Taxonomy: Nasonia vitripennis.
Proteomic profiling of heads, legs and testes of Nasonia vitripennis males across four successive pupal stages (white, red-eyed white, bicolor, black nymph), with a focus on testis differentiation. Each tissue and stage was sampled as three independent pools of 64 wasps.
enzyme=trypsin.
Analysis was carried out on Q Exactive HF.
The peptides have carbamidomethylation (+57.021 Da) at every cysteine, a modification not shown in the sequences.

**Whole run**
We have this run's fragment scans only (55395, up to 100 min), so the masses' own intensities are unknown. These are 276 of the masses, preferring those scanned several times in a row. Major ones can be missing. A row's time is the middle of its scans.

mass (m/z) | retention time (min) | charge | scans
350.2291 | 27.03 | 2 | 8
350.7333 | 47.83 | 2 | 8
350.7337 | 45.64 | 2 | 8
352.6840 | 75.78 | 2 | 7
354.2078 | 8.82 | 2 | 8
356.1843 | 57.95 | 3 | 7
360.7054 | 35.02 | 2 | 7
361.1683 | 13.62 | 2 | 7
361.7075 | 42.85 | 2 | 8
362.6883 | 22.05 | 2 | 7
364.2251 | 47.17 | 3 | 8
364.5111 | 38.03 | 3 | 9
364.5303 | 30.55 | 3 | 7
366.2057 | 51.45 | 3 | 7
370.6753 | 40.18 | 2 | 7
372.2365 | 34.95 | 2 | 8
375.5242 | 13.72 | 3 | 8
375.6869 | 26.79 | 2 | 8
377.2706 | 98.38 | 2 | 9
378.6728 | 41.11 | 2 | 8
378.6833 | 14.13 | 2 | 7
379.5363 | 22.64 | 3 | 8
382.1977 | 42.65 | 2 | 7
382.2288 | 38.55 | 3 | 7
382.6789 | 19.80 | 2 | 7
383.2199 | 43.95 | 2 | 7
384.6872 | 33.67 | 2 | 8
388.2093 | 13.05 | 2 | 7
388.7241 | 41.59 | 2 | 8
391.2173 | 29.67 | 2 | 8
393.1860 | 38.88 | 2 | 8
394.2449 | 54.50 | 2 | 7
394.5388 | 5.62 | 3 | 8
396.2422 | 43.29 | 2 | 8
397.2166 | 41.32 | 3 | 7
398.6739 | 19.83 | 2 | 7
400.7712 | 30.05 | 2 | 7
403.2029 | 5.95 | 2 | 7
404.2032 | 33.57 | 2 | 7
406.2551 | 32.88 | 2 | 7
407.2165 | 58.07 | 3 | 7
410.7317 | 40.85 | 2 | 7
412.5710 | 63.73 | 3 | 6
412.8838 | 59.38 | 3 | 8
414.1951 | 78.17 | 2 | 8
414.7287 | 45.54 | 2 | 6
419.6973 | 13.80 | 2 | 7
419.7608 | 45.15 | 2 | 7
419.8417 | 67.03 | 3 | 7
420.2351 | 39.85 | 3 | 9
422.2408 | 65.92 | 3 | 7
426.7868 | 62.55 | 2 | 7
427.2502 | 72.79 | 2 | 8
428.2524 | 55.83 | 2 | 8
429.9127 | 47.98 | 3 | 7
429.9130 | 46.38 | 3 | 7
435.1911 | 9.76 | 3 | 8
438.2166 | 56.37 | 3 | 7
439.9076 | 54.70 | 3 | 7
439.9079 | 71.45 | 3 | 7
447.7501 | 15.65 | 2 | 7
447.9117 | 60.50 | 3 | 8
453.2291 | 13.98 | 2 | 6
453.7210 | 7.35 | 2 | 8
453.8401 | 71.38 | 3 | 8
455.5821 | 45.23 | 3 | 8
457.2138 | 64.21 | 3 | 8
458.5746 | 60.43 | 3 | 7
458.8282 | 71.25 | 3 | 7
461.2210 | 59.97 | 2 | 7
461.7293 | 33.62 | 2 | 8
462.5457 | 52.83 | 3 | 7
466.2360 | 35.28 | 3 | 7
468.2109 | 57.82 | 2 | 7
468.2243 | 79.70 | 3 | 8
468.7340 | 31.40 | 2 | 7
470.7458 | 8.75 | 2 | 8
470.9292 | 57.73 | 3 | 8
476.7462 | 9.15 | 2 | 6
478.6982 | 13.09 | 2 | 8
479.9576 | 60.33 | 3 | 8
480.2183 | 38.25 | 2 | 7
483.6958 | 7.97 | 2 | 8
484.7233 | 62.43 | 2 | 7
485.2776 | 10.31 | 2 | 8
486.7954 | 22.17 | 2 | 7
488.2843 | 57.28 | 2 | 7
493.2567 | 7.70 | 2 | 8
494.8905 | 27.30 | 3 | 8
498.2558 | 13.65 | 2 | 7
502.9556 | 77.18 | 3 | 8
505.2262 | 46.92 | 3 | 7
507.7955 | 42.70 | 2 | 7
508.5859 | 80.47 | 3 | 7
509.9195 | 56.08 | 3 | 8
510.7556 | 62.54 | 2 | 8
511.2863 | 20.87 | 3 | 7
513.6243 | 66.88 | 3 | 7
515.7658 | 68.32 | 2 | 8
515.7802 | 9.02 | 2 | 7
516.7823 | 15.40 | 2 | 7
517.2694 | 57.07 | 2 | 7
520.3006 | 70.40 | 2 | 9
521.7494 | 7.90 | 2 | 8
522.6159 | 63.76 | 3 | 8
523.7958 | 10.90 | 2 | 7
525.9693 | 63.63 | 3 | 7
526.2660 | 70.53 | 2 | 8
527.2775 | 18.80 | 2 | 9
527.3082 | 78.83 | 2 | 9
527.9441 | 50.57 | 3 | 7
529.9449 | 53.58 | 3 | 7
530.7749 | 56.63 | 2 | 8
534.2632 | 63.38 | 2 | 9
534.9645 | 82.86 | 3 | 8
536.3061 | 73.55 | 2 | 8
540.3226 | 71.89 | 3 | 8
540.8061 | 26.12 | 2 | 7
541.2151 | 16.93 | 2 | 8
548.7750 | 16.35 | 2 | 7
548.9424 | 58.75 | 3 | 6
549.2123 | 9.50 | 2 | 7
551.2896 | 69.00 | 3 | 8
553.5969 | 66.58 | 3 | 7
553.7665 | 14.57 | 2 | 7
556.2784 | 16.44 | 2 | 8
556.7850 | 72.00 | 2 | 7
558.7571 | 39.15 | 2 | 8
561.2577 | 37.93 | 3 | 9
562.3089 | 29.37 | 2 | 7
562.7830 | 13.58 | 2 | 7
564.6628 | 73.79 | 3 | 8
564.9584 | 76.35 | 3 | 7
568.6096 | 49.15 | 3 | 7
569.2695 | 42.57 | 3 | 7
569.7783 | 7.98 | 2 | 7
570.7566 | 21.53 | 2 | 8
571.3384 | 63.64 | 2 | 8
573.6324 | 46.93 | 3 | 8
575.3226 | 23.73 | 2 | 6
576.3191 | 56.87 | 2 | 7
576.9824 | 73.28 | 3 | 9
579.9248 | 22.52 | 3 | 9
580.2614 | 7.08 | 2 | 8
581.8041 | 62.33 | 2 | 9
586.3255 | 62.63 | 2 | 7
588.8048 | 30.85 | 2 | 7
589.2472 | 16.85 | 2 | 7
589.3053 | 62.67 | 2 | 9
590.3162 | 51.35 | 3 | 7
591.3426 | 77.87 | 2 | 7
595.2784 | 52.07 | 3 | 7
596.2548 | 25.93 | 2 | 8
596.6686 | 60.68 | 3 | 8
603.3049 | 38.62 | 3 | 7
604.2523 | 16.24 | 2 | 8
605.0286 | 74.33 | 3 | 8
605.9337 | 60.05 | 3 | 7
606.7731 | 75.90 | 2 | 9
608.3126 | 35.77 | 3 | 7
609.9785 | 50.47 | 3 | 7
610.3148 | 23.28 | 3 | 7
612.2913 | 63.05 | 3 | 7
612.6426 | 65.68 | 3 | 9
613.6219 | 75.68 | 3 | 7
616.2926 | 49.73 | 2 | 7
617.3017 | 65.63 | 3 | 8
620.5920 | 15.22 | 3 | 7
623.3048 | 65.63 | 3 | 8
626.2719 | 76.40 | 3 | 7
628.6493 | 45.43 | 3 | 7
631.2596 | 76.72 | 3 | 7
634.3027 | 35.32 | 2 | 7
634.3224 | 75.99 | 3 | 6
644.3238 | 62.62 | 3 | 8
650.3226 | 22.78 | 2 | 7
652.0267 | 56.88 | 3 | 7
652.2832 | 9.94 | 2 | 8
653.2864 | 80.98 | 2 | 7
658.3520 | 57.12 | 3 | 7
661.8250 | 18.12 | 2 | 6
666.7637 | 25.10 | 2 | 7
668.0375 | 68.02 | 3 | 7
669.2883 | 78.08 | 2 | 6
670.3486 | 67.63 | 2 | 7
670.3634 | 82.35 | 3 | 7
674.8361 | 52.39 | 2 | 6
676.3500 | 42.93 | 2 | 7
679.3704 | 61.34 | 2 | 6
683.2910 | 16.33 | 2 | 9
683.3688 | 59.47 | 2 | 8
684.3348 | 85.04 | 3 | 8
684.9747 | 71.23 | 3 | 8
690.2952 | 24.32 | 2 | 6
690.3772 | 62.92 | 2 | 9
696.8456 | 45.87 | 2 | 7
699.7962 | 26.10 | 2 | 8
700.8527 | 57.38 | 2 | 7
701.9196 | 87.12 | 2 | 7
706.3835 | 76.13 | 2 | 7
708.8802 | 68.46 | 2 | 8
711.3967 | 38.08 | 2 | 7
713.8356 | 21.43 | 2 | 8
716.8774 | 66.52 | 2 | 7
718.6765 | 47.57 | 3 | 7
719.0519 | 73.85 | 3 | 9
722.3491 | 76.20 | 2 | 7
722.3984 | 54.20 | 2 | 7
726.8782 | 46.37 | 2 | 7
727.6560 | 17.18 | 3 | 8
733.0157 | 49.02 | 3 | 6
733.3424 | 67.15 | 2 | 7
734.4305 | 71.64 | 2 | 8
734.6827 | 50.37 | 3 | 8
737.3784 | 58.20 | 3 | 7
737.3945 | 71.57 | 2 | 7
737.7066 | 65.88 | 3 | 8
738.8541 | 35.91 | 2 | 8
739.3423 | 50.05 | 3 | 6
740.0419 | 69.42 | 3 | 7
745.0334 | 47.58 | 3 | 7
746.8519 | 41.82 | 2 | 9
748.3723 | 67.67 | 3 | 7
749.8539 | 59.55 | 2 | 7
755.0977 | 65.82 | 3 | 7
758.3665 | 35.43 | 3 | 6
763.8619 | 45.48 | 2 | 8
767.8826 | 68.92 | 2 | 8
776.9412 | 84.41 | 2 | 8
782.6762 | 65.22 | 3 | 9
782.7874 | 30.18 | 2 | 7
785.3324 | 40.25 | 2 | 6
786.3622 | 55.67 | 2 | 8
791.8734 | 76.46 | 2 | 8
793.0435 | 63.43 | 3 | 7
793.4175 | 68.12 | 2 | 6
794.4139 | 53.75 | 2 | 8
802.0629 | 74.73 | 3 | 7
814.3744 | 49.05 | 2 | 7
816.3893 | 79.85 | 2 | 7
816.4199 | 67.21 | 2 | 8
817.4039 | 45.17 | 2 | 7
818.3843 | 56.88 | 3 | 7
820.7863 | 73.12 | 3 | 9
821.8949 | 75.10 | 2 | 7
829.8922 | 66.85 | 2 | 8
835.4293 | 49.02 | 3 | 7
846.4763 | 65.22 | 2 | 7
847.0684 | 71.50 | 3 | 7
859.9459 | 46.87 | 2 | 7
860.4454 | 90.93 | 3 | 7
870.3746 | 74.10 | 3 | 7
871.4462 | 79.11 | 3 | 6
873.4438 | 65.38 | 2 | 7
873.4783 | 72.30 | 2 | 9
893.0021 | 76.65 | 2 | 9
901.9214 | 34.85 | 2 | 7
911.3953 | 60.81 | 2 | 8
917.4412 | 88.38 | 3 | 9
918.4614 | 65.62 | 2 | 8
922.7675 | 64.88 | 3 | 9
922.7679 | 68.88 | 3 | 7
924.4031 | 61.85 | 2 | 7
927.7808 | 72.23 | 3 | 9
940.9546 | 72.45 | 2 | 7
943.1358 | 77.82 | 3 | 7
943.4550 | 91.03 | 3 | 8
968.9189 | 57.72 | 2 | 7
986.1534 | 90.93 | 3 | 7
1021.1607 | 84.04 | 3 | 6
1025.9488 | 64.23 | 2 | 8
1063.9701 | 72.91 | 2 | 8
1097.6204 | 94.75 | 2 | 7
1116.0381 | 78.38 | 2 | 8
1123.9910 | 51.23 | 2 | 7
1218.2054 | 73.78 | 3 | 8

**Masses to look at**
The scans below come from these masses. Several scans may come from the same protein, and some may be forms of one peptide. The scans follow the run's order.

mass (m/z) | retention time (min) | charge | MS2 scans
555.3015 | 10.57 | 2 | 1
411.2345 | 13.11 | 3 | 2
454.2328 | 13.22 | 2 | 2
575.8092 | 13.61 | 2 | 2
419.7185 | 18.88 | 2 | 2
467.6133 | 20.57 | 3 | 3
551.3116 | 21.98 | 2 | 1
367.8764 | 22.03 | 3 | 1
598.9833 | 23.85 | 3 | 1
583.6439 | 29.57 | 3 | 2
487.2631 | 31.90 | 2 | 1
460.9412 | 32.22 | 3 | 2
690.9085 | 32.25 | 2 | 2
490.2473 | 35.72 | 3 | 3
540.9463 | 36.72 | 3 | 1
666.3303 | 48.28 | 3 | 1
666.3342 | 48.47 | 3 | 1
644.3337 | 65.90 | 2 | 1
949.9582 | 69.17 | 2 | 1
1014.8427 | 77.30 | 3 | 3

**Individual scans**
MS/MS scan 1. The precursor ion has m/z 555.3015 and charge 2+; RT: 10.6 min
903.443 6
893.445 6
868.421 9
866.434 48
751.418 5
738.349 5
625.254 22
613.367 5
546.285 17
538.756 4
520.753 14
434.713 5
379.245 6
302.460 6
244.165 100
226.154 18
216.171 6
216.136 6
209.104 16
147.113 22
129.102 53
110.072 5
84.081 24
Proposed peptide: KLHGSIDDPK
Est. probability: 99%
Assigned peaks:
imm K-NH3	84.081
imm H	110.072
y1-H2O	129.102
y1	147.113
y2-H2O	226.154
y2	244.165
b3	379.245
y8++	434.713
p-H2O++	546.285
b7	751.418
b8	866.434
y8	868.421

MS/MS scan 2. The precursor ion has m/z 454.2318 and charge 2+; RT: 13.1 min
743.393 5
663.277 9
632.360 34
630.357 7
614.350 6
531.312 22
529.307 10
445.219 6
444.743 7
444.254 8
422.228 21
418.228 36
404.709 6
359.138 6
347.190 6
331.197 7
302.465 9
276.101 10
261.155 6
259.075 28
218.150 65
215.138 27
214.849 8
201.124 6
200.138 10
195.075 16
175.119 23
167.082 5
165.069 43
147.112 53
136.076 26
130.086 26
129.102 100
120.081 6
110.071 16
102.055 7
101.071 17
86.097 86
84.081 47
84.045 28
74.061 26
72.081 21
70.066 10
Proposed peptide: M(+15.99)QTIAEAK
Est. probability: 99%
Assigned peaks:
imm T	74.061
imm E-H2O	84.045
imm K-NH3	84.081
imm L/I	86.097
imm Q	101.071
imm E	102.055
y1-H2O	129.102
y1-NH3	130.086
y1	147.112
y2-H2O	200.138
y2-NH3	201.124
int(TI)	215.138
y2	218.150
b2-NH3	259.075
b2	276.101
y3	347.190
b3-H2O	359.138
y4	418.228
p-CH4SO++	422.228
y5	531.312
y6-H2O	614.350
y6	632.360
y7-NH3	743.393

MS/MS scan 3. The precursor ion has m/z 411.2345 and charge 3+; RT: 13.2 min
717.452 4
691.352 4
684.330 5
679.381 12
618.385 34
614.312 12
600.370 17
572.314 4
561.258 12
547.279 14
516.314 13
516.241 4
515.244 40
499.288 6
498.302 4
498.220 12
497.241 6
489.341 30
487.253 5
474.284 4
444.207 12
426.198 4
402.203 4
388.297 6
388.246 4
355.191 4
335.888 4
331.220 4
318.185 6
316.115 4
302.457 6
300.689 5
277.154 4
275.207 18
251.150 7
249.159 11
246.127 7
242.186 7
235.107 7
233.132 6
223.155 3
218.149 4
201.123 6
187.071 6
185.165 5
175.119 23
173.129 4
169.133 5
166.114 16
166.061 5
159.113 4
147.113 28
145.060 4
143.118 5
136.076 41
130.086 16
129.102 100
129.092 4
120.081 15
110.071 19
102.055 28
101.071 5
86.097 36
Proposed peptide: KADEAVETLKK
Est. probability: 99%
Assigned peaks:
imm L/I	86.097
imm E	102.055
y1-H2O	129.102
y1-NH3	130.086
y1	147.113
y2	275.207
y5-H2O++	300.689
int(ADE)	316.115
y3	388.297
b4-H2O	426.198
b4	444.207
a5	487.253
y4	489.341
b5-H2O	497.241
b5-NH3	498.220
b5	515.244
y5-H2O	600.370
b6	614.312
y5	618.385
y6	717.452

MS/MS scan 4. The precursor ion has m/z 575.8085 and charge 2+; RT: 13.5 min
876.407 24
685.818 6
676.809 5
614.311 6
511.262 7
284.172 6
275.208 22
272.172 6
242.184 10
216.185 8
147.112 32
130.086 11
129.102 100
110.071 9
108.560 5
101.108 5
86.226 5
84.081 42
Proposed peptide: KLQEDFDKK
Est. probability: 99%
Assigned peaks:
imm K-NH3	84.081
a1	101.108
y1-H2O	129.102
y1-NH3	130.086
y1	147.112
b2	242.184
y2	275.208
b5	614.311
b7	876.407

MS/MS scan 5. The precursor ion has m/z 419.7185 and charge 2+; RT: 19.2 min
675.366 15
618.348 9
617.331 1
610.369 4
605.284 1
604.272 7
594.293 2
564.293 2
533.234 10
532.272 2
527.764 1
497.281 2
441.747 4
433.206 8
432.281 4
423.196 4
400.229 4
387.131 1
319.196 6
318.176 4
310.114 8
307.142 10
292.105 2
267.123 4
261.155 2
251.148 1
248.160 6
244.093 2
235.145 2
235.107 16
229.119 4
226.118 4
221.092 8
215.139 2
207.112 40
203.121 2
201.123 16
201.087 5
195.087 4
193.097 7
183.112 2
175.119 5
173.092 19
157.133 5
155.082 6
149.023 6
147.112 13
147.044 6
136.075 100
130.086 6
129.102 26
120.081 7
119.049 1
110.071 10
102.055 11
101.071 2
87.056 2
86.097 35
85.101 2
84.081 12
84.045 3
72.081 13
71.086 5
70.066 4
Proposed peptide: YGGELATK
Est. probability: 99%
Assigned peaks:
imm E-H2O	84.045
imm K-NH3	84.081
imm L/I	86.097
imm E	102.055
y1-H2O	129.102
y1-NH3	130.086
imm Y	136.075
y1	147.112
a2	193.097
b2	221.092
int(GGE)	244.093
y2	248.160
y3	319.196
y4	432.281
y6	618.348
y7	675.366

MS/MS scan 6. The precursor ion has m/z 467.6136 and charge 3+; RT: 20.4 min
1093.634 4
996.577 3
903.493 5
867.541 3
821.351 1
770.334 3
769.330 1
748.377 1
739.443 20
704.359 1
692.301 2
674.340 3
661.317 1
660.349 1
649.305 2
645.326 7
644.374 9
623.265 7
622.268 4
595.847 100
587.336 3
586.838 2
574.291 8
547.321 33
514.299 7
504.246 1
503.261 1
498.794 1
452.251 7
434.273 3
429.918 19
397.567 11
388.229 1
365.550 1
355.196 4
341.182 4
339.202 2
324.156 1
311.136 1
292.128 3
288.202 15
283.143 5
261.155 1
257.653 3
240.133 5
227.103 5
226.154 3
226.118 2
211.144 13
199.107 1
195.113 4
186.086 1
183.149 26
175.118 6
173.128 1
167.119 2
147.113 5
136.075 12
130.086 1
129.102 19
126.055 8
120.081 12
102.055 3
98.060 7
Proposed peptide: LPPPEKPKPELR
Est. probability: 99%
Assigned peaks:
imm E	102.055
int(PP-CO)	167.119
y1	175.118
a2	183.149
int(PP)	195.113
int(PE-CO)	199.107
b2	211.144
int(KP)	226.154
int(PE)	227.103
y4++	257.653
y2	288.202
int(PPE)	324.156
int(PEK)	355.196
y10+++	397.567
y11+++	429.918
y7++	434.273
int(PPEK)	452.251
y8++	498.794
y4	514.299
y9++	547.321
y10-H2O++	586.838
y10-NH3++	587.336
y10++	595.847
y11++	644.374
y6	739.443
y7	867.541
y8	996.577
y9	1093.634

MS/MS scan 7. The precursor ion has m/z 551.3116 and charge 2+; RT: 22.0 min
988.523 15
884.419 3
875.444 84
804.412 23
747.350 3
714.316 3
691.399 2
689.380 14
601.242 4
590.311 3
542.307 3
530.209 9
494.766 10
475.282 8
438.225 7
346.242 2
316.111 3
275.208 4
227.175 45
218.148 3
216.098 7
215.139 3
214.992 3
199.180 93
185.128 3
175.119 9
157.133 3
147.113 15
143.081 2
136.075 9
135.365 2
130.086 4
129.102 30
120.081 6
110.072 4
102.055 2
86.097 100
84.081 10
Proposed peptide: ILADVDEAKK
Est. probability: 99%
Assigned peaks:
imm K-NH3	84.081
imm L/I	86.097
imm E	102.055
y1-H2O	129.102
y1-NH3	130.086
y1	147.113
int(LA-CO)	157.133
int(LA)	185.128
a2	199.180
b2	227.175
y2	275.208
int(DEA)	316.111
y3	346.242
y8++	438.225
y4	475.282
y9++	494.766
p-H2O++	542.307
y5	590.311
y6	689.380
y7	804.412
y8	875.444
y9	988.523

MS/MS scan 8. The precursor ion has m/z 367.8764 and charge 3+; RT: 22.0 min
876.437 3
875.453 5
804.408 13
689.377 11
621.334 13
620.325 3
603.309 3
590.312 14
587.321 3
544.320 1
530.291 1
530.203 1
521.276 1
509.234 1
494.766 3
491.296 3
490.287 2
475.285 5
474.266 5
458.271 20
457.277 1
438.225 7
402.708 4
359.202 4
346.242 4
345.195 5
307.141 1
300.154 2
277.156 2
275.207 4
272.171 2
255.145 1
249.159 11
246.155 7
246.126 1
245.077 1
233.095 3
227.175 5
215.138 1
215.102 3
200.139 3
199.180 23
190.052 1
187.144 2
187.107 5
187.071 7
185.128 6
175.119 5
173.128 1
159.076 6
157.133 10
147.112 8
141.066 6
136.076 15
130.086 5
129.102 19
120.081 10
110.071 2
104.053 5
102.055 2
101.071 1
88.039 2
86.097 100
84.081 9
The same neutral mass as scan 7, in a different charge state and at about the same time. The peaks in common include that scan's y2, y3, y4, y5, y6, y7, y8++ and y9++.
Proposed peptide: ILADVDEAKK
Est. probability: 99%
Assigned peaks:
imm K-NH3	84.081
imm L/I	86.097
imm D	88.039
imm E	102.055
y1-H2O	129.102
y1-NH3	130.086
y1	147.112
int(LA-CO)	157.133
int(AD-CO)	159.076
int(LA)	185.128
int(AD)	187.071
int(DV-CO)	187.107
a2	199.180
int(AK)	200.139
int(DV)	215.102
b2	227.175
int(DE)	245.077
y2	275.207
int(LAD)	300.154
y6++	345.195
y3	346.242
y7++	402.708
y8++	438.225
y4-H2O	457.277
y4	475.285
y9++	494.766
y5	590.312
y6	689.377
y7	804.408

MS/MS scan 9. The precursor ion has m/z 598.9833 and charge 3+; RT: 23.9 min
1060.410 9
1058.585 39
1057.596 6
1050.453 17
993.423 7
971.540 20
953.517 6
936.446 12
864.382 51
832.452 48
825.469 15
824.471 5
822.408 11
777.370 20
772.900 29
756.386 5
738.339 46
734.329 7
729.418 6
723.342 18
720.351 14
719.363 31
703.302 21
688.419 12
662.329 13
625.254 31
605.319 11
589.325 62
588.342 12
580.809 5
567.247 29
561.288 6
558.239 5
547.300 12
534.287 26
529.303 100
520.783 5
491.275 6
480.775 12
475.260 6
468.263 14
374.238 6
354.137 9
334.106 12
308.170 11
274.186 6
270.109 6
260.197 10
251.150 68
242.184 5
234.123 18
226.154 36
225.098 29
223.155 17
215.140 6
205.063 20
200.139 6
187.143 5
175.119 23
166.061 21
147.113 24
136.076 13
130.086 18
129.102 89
Proposed peptide: LHGSIDDPKINATTGQK
Est. probability: 99%
Assigned peaks:
y1-H2O	129.102
y1-NH3	130.086
y1	147.113
a2	223.155
b2	251.150
b3	308.170
y9++	480.775
y10-NH3++	520.783
y10++	529.303
y5	534.287
y16+++	561.288
y6	605.319
y7	719.363
b7	738.339
y15++	772.900
y8	832.452
y10	1057.596
Likely interfering peptide: M(+15.99)GESDDCIVR [z=2] - y1 175.119, b2 205.063, y2 274.186, b3 334.106, y4 547.300, y5 662.329, y7 864.382, y8 993.423, y9 1050.453

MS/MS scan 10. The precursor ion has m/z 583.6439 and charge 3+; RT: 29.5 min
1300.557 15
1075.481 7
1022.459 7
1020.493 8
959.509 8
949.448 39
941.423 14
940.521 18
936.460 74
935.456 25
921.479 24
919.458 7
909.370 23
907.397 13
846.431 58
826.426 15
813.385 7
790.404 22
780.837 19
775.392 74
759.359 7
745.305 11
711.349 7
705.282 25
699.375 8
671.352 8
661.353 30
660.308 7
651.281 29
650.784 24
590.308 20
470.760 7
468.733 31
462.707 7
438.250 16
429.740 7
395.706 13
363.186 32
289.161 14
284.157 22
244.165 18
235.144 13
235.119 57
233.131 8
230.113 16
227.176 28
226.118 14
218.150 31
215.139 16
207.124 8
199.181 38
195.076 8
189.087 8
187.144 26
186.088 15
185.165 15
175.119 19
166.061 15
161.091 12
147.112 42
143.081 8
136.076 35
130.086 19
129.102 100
Proposed peptide: KKFEQELANANISEK
Est. probability: 99%
Assigned peaks:
b2++	129.102
y1-NH3	130.086
y1	147.112
y3	363.186
b6++	395.706
y5	590.308
y6	661.353
y7	775.392
b6	790.404
y8	846.431
y9	959.509

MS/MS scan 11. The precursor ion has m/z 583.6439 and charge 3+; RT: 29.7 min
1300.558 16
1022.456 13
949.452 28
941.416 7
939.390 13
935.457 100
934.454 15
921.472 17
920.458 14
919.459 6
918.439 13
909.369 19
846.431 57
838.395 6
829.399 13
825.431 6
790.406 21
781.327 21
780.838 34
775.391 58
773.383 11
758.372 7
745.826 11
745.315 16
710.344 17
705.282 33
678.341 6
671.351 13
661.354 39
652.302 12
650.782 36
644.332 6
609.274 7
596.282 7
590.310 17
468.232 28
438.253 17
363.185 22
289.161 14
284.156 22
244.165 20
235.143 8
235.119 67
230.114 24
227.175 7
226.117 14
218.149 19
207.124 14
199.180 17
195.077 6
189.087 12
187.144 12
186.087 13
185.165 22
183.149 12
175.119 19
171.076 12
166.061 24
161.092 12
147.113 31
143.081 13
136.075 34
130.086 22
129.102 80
The same precursor as scan 10 and at about the same time. Shared peaks include that scan's b2++, b6, y1, y3, y5, y7 and y8.
Proposed peptide: KKFEQELANANISEK
Est. probability: 99%
Assigned peaks:
b2++	129.102
y1-NH3	130.086
y1	147.113
y3	363.185
y5	590.310
b5-NH3	644.332
b5	661.354
y7-NH3	758.372
b6-NH3	773.383
y7	775.391
b6	790.406
y8-NH3	829.399
y8	846.431

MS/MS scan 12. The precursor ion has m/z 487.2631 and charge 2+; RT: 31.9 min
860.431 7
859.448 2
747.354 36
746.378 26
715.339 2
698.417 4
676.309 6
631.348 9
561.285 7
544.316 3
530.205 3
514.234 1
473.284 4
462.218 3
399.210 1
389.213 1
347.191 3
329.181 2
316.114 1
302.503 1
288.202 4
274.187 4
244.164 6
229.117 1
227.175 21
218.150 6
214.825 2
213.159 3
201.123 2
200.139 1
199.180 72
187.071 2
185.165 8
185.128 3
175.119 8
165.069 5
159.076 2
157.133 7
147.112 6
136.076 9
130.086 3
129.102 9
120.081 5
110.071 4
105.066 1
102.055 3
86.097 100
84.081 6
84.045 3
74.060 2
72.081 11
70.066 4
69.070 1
Relative to scan 8, this peptide measures about 128.10 Da lighter. Shared peaks include that scan's b2 and y1. Moved by the same mass: scan 8's y3 to 218.150 (y2 here), y4 to 347.191 (y3 here), y5 to 462.218 (y4 here), y6 to 561.285 (y5 here), y7 to 676.309 (y6 here).
Proposed peptide: ILADVDEAK
Est. probability: 99%
Assigned peaks:
imm V	72.081
imm E-H2O	84.045
imm K-NH3	84.081
imm L/I	86.097
imm E	102.055
y1-H2O	129.102
y1-NH3	130.086
y1	147.112
int(LA-CO)	157.133
int(AD-CO)	159.076
int(LA)	185.128
int(AD)	187.071
a2	199.180
y2-H2O	200.139
y2-NH3	201.123
y2	218.150
b2	227.175
int(DEA)	316.114
y3-H2O	329.181
y3	347.191
y4	462.218
y5	561.285
y6	676.309
y7	747.354
y8	860.431

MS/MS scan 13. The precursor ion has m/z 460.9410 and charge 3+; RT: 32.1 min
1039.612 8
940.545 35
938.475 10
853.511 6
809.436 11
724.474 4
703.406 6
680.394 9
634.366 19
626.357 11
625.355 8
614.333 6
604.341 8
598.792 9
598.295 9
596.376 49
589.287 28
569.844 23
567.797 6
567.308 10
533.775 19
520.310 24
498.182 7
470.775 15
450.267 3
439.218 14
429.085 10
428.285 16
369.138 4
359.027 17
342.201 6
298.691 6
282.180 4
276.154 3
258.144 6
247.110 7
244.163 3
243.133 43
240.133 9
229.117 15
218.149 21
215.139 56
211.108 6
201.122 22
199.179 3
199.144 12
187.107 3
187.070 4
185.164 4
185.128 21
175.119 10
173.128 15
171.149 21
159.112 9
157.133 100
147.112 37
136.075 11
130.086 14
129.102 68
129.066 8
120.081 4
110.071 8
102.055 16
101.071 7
Proposed peptide: IEVVSEKPAPIAK
Est. probability: 99%
Assigned peaks:
imm E	102.055
y1-H2O	129.102
y1-NH3	130.086
y1	147.112
int(VS-CO)	159.112
int(VV-CO)	171.149
int(VS)	187.107
int(VV)	199.144
y2-NH3	201.122
int(EV-H2O)	211.108
a2	215.139
y2	218.149
int(EV)	229.117
int(EK-H2O)	240.133
b2	243.133
int(EK)	258.144
int(API)	282.180
y6++	298.691
b3	342.201
y4	428.285
int(PAPIA)	450.267
y9++	470.775
y10++	520.310
y11++	569.844
y6	596.376
y12-H2O++	625.355
y12++	634.366
y7	724.474
y8	853.511
y9	940.545
y10	1039.612
Likely interfering peptide: AIEGAEELKYEK [z=3] - b2 185.128, y2 276.154, y3 439.218, y5 680.394, y6 809.436, y7 938.475

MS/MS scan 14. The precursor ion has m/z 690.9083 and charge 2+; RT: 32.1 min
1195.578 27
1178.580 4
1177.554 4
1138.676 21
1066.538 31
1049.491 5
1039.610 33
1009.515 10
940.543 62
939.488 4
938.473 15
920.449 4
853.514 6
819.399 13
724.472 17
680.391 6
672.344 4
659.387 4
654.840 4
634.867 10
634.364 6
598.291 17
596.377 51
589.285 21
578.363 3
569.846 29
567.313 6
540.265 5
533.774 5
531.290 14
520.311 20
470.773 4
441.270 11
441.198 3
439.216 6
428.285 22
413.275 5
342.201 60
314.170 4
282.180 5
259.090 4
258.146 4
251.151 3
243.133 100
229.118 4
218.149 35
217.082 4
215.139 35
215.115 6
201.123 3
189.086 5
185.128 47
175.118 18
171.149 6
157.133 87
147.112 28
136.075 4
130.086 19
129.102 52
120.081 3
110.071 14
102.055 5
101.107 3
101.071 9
The same neutral mass as scan 13, at another charge and at about the same time. Recurring here: that scan's y7, y8, y9, y9++, y10, y10++, y11++ and y12++.
Proposed peptide: IEVVSEKPAPIAK
Est. probability: 99%
Assigned peaks:
imm K	101.107
imm E	102.055
y1-H2O	129.102
y1-NH3	130.086
y1	147.112
int(SE-CO)	189.086
y2-NH3	201.123
a2	215.139
int(SE)	217.082
y2	218.149
int(EV)	229.118
b2	243.133
int(EK)	258.146
int(API)	282.180
b3	342.201
a4	413.275
y4	428.285
b4	441.270
y9++	470.773
y10++	520.311
y11++	569.846
y6	596.377
y12++	634.364
y7	724.472
y8	853.514
y9	940.543
y10	1039.610
y11	1138.676
Likely interfering peptide: AIEGAEELKYEK [z=2] - b2 185.128, b3 314.170, y3 439.216, y4 567.313, y8 1009.515, y9 1066.538, y10 1195.578

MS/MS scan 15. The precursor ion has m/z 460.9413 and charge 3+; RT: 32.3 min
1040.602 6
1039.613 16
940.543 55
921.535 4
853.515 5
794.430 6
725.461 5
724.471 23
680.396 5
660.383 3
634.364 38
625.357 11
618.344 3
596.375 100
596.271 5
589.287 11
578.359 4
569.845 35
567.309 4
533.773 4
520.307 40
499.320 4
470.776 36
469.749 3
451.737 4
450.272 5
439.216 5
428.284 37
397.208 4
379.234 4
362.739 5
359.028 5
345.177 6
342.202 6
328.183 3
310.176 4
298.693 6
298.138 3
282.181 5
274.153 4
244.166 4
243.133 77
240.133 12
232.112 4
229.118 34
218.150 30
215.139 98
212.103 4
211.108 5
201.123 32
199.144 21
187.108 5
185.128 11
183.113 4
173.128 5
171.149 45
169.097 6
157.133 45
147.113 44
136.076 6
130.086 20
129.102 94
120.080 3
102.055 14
The same neutral mass as scan 14, in a different charge state and at about the same time. The peaks in common include scan 14's y7, y8, y9, y9++, y10, y10++, y11++ and y12++.
Proposed peptide: IEVVSEKPAPIAK
Est. probability: 99%
Assigned peaks:
imm E	102.055
y1-H2O	129.102
y1-NH3	130.086
y1	147.113
int(IA-CO)	157.133
int(PA)	169.097
int(VV-CO)	171.149
int(IA)	185.128
int(VS)	187.108
int(VV)	199.144
y2-NH3	201.123
int(EV-H2O)	211.108
a2	215.139
y2	218.150
int(EV)	229.118
b2	243.133
int(API)	282.181
y6++	298.693
b3	342.202
int(SEK)	345.177
y7++	362.739
int(PAPI)	379.234
y4	428.284
int(PAPIA)	450.272
y9++	470.776
y5	499.320
y10++	520.307
y11++	569.845
y6	596.375
y12-H2O++	625.357
y12++	634.364
y7	724.471
y8	853.515
y9	940.543
y10	1039.613

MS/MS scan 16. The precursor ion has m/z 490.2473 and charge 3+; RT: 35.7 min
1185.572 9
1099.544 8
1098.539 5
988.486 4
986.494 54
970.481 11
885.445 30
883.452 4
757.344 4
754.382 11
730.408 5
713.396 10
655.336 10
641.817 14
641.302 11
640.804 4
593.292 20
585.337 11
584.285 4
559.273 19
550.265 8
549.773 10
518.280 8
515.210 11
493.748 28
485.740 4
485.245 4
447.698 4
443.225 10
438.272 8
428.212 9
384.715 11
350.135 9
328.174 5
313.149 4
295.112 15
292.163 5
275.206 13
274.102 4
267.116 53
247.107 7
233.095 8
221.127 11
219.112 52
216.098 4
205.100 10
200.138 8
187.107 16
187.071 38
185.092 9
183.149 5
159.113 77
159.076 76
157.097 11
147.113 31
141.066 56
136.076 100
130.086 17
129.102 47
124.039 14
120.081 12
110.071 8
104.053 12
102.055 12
Proposed peptide: SVPSGASDLHELEK
Est. probability: 99%
Assigned peaks:
imm E	102.055
imm H	110.071
y1-H2O	129.102
y1-NH3	130.086
y1	147.113
a2	159.113
b2	187.107
int(SGA)	216.098
int(ASD)	274.102
int(PSGA)	313.149
y5++	328.174
y6++	384.715
b5	428.212
y8++	485.740
int(PSGASD)	515.210
y4	518.280
y10++	549.773
y11-H2O++	584.285
y11++	593.292
y12++	641.817
y5	655.336
y7	883.452
y8	970.481
y10	1098.539
y11	1185.572
Likely interfering peptide: GEYMTGDQFYKK [z=3] - b2 187.071, y2 275.206, b3 350.135, y3 438.272, y4 585.337, y5 713.396, y7 885.445, y8 986.494

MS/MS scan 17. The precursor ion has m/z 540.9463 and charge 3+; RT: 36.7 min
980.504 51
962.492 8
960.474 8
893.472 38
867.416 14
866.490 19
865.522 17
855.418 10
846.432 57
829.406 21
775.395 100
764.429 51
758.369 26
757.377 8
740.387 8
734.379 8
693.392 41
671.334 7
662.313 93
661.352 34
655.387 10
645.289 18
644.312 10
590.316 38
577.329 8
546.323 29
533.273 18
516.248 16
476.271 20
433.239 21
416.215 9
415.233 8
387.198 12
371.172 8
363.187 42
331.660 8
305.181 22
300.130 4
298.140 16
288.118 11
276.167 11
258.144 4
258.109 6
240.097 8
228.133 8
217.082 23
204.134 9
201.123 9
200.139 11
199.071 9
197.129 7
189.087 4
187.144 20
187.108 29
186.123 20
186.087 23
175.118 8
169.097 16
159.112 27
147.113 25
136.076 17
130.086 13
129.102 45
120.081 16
Against scan 10, this peptide measures about 128.09 Da lighter. Shared peaks include that scan's y1, y3, y5 and y6. Shifted by that mass, divided by the ion's charge: that scan's b6 to 662.313 (b5 here), b6++ to 331.660 (b5++ here).
Proposed peptide: KFEQELANANISEK
Est. probability: 99%
Assigned peaks:
imm F	120.081
y1-H2O	129.102
y1-NH3	130.086
y1	147.113
int(AN)	186.087
int(SE-CO)	189.087
int(SE-H2O)	199.071
int(NI-CO)	200.139
int(IS)	201.123
int(SE)	217.082
int(NI)	228.133
int(EQ-H2O)	240.097
int(EQ)	258.109
y2-H2O	258.144
b2	276.167
int(NAN)	300.130
b5++	331.660
y3	363.187
b3-H2O	387.198
y4	476.271
b4-NH3	516.248
b4	533.273
y5	590.316
b5-H2O	644.312
b5-NH3	645.289
y6	661.352
b5	662.313
b6-H2O	757.377
b6-NH3	758.369
b6	775.395
b7-NH3	829.406
b7	846.432
b8	960.474
Likely interfering peptide: VSEAFIQTGK [z=2] - b2 187.108, y2 204.134, y3 305.181, y4 433.239, y5 546.323, y6 693.392, y7 764.429, y8 893.472, y9 980.504

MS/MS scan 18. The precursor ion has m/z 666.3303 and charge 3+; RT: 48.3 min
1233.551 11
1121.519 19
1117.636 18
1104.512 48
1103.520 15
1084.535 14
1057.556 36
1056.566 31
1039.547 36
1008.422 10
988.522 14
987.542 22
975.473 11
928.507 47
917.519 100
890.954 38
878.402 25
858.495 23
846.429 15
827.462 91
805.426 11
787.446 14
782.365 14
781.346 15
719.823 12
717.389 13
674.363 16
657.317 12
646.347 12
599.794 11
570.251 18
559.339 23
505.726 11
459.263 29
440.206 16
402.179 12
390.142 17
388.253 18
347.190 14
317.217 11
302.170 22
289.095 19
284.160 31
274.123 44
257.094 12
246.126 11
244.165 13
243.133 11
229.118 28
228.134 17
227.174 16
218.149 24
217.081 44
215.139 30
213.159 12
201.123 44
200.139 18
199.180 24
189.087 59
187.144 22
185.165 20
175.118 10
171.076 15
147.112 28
Proposed peptide: SEGDQDKLHEAIDLEVAK
Est. probability: 99%
Assigned peaks:
y1	147.112
a2	189.087
y2-H2O	200.139
y2-NH3	201.123
b2	217.081
y2	218.149
y3	317.217
b9++	505.726
y5	559.339
b10++	570.251
y6	674.363
b13++	719.823
y7	787.446
y8	858.495
y16++	890.954
y9	987.542
Likely interfering peptide: ICQTPNLDGLAK [z=2] - b2 274.123, y4 388.253, b3 402.179, y8 827.462, y9 928.507, y10 1056.566

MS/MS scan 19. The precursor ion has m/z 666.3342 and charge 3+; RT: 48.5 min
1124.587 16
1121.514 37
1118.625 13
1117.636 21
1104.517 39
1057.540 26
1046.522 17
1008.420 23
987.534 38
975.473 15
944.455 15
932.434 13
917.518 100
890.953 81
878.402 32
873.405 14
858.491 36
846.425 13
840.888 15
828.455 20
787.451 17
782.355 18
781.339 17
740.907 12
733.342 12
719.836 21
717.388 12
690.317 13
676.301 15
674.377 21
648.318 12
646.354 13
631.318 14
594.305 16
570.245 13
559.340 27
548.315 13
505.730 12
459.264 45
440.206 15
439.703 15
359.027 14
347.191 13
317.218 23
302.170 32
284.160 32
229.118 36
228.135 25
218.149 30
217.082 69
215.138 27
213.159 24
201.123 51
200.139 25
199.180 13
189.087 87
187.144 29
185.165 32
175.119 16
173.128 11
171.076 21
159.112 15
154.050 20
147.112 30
The same precursor as scan 18 and at about the same time. The peaks in common include that scan's y2, y3, y5, y6, y7, y8, y9 and y16++.
Proposed peptide: SEGDQDKLHEAIDLEVAK
Est. probability: 99%
Assigned peaks:
y1	147.112
y3++	159.112
a2	189.087
y2-H2O	200.139
y2-NH3	201.123
b2	217.082
y2	218.149
y3	317.218
b9++	505.730
y5	559.340
b10++	570.245
y16+++	594.305
y6	674.377
b13++	719.836
y13++	740.907
y7	787.451
b15++	840.888
y8	858.491
b8	873.405
y16++	890.953
y9	987.534
y10	1124.587
Likely interfering peptide: TLSLPSGKPYLR [z=2] - y1 175.119, b2 215.138, b3 302.170, y4 548.315, y8 917.518, y10 1117.636

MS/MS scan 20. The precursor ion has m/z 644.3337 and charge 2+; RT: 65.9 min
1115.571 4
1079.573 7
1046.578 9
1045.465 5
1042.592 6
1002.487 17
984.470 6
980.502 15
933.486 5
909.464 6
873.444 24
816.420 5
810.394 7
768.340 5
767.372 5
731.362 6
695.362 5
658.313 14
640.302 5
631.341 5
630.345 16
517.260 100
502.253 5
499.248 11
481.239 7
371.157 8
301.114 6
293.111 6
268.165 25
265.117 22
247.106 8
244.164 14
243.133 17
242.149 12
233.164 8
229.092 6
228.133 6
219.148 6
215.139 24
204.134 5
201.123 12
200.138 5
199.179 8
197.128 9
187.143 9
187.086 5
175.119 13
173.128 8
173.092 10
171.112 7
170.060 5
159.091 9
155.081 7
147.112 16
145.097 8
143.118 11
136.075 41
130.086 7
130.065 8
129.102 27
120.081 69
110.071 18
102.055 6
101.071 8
Proposed peptide: ATLEGWIPGTDK
Est. probability: 99%
Assigned peaks:
imm E	102.055
y1-H2O	129.102
y1-NH3	130.086
a2	145.097
y1	147.112
b2-H2O	155.081
imm W	159.091
b2	173.092
b3-H2O	268.165
int(PGTD)	371.157
y5-H2O	499.248
y5	517.260
y6	630.345
b6-H2O	640.302
b6	658.313
y7	816.420
y8	873.444
y9-H2O	984.470
y9	1002.487
y10	1115.571

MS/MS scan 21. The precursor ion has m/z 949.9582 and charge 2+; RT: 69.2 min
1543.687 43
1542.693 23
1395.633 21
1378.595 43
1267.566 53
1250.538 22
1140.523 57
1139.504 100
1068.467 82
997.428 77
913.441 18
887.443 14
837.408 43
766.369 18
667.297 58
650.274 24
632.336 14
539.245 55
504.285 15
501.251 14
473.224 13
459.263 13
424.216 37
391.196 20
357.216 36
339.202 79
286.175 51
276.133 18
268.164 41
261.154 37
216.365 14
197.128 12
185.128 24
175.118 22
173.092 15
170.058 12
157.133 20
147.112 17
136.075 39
Proposed peptide: AITAFQQAACAVQDYNK
Est. probability: 99%
Assigned peaks:
imm Y	136.075
y1	147.112
a2	157.133
int(TA)	173.092
b2	185.128
y2	261.154
b3-H2O	268.164
int(FQ)	276.133
b3	286.175
b4-H2O	339.202
b4	357.216
y3	424.216
b5	504.285
y4	539.245
b6	632.336
y5-NH3	650.274
y5	667.297
y6	766.369
y7	837.408
y8	997.428
y9	1068.467
y10	1139.504
y11-NH3	1250.538
y11	1267.566
y12-NH3	1378.595
y12	1395.633
y13	1542.693

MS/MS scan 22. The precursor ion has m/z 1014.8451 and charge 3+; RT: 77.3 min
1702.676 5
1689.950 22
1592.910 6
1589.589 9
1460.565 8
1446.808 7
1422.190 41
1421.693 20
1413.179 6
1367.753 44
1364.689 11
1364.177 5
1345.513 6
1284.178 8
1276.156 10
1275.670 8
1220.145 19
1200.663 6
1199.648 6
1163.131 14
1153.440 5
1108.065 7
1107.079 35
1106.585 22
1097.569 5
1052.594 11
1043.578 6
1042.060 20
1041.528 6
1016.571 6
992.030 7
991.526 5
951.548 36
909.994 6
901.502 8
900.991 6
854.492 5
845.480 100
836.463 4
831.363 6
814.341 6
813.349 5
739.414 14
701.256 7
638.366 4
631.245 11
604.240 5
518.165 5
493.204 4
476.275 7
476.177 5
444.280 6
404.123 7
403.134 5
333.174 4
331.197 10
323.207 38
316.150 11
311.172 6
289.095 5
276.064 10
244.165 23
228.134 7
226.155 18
Proposed peptide: TVDCQNLETYEPPKPAFTPPALELSPK
Est. probability: 99%
Assigned peaks:
y2-H2O	226.155
int(NL)	228.134
y2	244.165
int(DC)	276.064
int(CQ)	289.095
b3	316.150
int(PPK)	323.207
y3	331.197
int(DCQ)	404.123
y4	444.280
b4	476.177
y9++	476.275
int(DCQN)	518.165
b5	604.240
int(PPKPAF)	638.366
b6-NH3	701.256
y14-H2O++	739.414
b7-H2O	813.349
b7-NH3	814.341
b7	831.363
y16-H2O++	836.463
y16++	845.480
y8	854.492
y17-H2O++	900.991
y17-NH3++	901.502
y17++	909.994
y9	951.548
y18++	991.526
y18++ M+1	992.030
y19++	1042.060
y10	1052.594
y20-H2O++	1097.569
y20++	1106.585
y20++ M+1	1107.079
y21++	1163.131
y11	1199.648
y22++	1220.145
y23-NH3++	1275.670
y23++	1284.178
y24++	1364.177
y24++ M+1	1364.689
y13	1367.753
y25-NH3++	1413.179
y25++	1421.693
y25++ M+1	1422.190
y15	1592.910
y16	1689.950

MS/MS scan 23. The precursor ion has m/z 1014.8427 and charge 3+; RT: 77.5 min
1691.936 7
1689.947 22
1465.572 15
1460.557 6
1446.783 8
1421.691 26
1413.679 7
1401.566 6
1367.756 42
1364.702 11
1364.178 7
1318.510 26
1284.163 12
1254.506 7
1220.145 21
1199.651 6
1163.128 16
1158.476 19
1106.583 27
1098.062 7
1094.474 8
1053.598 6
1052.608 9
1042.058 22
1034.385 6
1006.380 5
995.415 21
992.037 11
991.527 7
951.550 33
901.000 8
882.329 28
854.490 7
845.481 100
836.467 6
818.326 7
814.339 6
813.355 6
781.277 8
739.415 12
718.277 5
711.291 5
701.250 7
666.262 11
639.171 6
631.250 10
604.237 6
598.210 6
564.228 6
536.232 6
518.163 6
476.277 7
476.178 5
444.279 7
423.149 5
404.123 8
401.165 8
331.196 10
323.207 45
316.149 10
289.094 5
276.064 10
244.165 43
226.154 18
Same precursor as scan 22 and at about the same time. Recurring here: scan 22's y18++, y19++, y20++, y21++, y22++, y23++, y24++ and y25++.
Proposed peptide: TVDCQNLETYEPPKPAFTPPALELSPK
Est. probability: 99%
Assigned peaks:
y2-H2O	226.154
y2	244.165
int(DC)	276.064
int(CQ)	289.094
b3	316.149
int(PPK)	323.207
y3	331.196
int(DCQ)	404.123
y4	444.279
b4	476.178
y9++	476.277
int(DCQN)	518.163
b5	604.237
b6-NH3	701.250
b6	718.277
y14-H2O++	739.415
b7-H2O	813.355
b7-NH3	814.339
y16-H2O++	836.467
y16++	845.481
y8	854.490
y17-H2O++	901.000
y9	951.550
y18++	991.527
y18++ M+1	992.037
y19++	1042.058
y10	1052.608
y20-NH3++	1098.062
y20++	1106.583
y21++	1163.128
y11	1199.651
y22++	1220.145
y23++	1284.163
y24++	1364.178
y13	1367.756
y25++	1421.691
y16	1689.947

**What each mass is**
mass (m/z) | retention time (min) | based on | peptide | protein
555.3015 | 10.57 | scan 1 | KLHGSIDDPK | MICOS complex subunit MIC60 (A0A7M7LUE4)
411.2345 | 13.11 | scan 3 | KADEAVETLKK | MICOS complex subunit MIC60 (A0A7M7LUE4)
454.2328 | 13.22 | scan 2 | M(+15.99)QTIAEAK | MICOS complex subunit MIC60 (A0A7M7LUE4)
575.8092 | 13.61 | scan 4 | KLQEDFDKK | MICOS complex subunit MIC60 (A0A7M7LUE4)
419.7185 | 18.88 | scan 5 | YGGELATK | MICOS complex subunit MIC60 (A0A7M7LUE4)
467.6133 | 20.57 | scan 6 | LPPPEKPKPELR | MICOS complex subunit MIC60 (A0A7M7LUE4)
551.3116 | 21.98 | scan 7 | ILADVDEAKK | MICOS complex subunit MIC60 (A0A7M7LUE4)
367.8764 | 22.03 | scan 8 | ILADVDEAKK | MICOS complex subunit MIC60 (A0A7M7LUE4)
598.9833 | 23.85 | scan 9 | LHGSIDDPKINATTGQK | MICOS complex subunit MIC60 (A0A7M7LUE4)
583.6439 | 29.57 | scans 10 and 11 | KKFEQELANANISEK | MICOS complex subunit MIC60 (A0A7M7LUE4)
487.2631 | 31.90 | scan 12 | ILADVDEAK | MICOS complex subunit MIC60 (A0A7M7LUE4)
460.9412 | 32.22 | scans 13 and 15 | IEVVSEKPAPIAK | MICOS complex subunit MIC60 (A0A7M7LUE4)
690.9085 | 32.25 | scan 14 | IEVVSEKPAPIAK | MICOS complex subunit MIC60 (A0A7M7LUE4)
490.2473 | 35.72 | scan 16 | SVPSGASDLHELEK | MICOS complex subunit MIC60 (A0A7M7LUE4)
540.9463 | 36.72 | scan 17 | KFEQELANANISEK | MICOS complex subunit MIC60 (A0A7M7LUE4)
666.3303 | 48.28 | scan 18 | SEGDQDKLHEAIDLEVAK | MICOS complex subunit MIC60 (A0A7M7LUE4)
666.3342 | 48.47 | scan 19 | SEGDQDKLHEAIDLEVAK | MICOS complex subunit MIC60 (A0A7M7LUE4)
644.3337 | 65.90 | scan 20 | ATLEGWIPGTDK | MICOS complex subunit MIC60 (A0A7M7LUE4)
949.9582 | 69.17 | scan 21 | AITAFQQAACAVQDYNK | MICOS complex subunit MIC60 (A0A7M7LUE4)
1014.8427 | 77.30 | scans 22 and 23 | TVDCQNLETYEPPKPAFTPPALELSPK | MICOS complex subunit MIC60 (A0A7M7LUE4)

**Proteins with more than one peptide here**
- Scans 1, 2, 3, 4, 5, 6, 7, 8, 9, 10, 11, 12, 13, 14, 15, 16, 17, 18, 19, 20, 21, 22 and 23: 17 peptides of MICOS complex subunit MIC60 (100123668, A0A7M7LUE4). These scans cover residues 101-112, 158-196, 205-217, 222-260, 298-325, 335-358, 416-423, 430-447 and 451-459 of its 755 residues.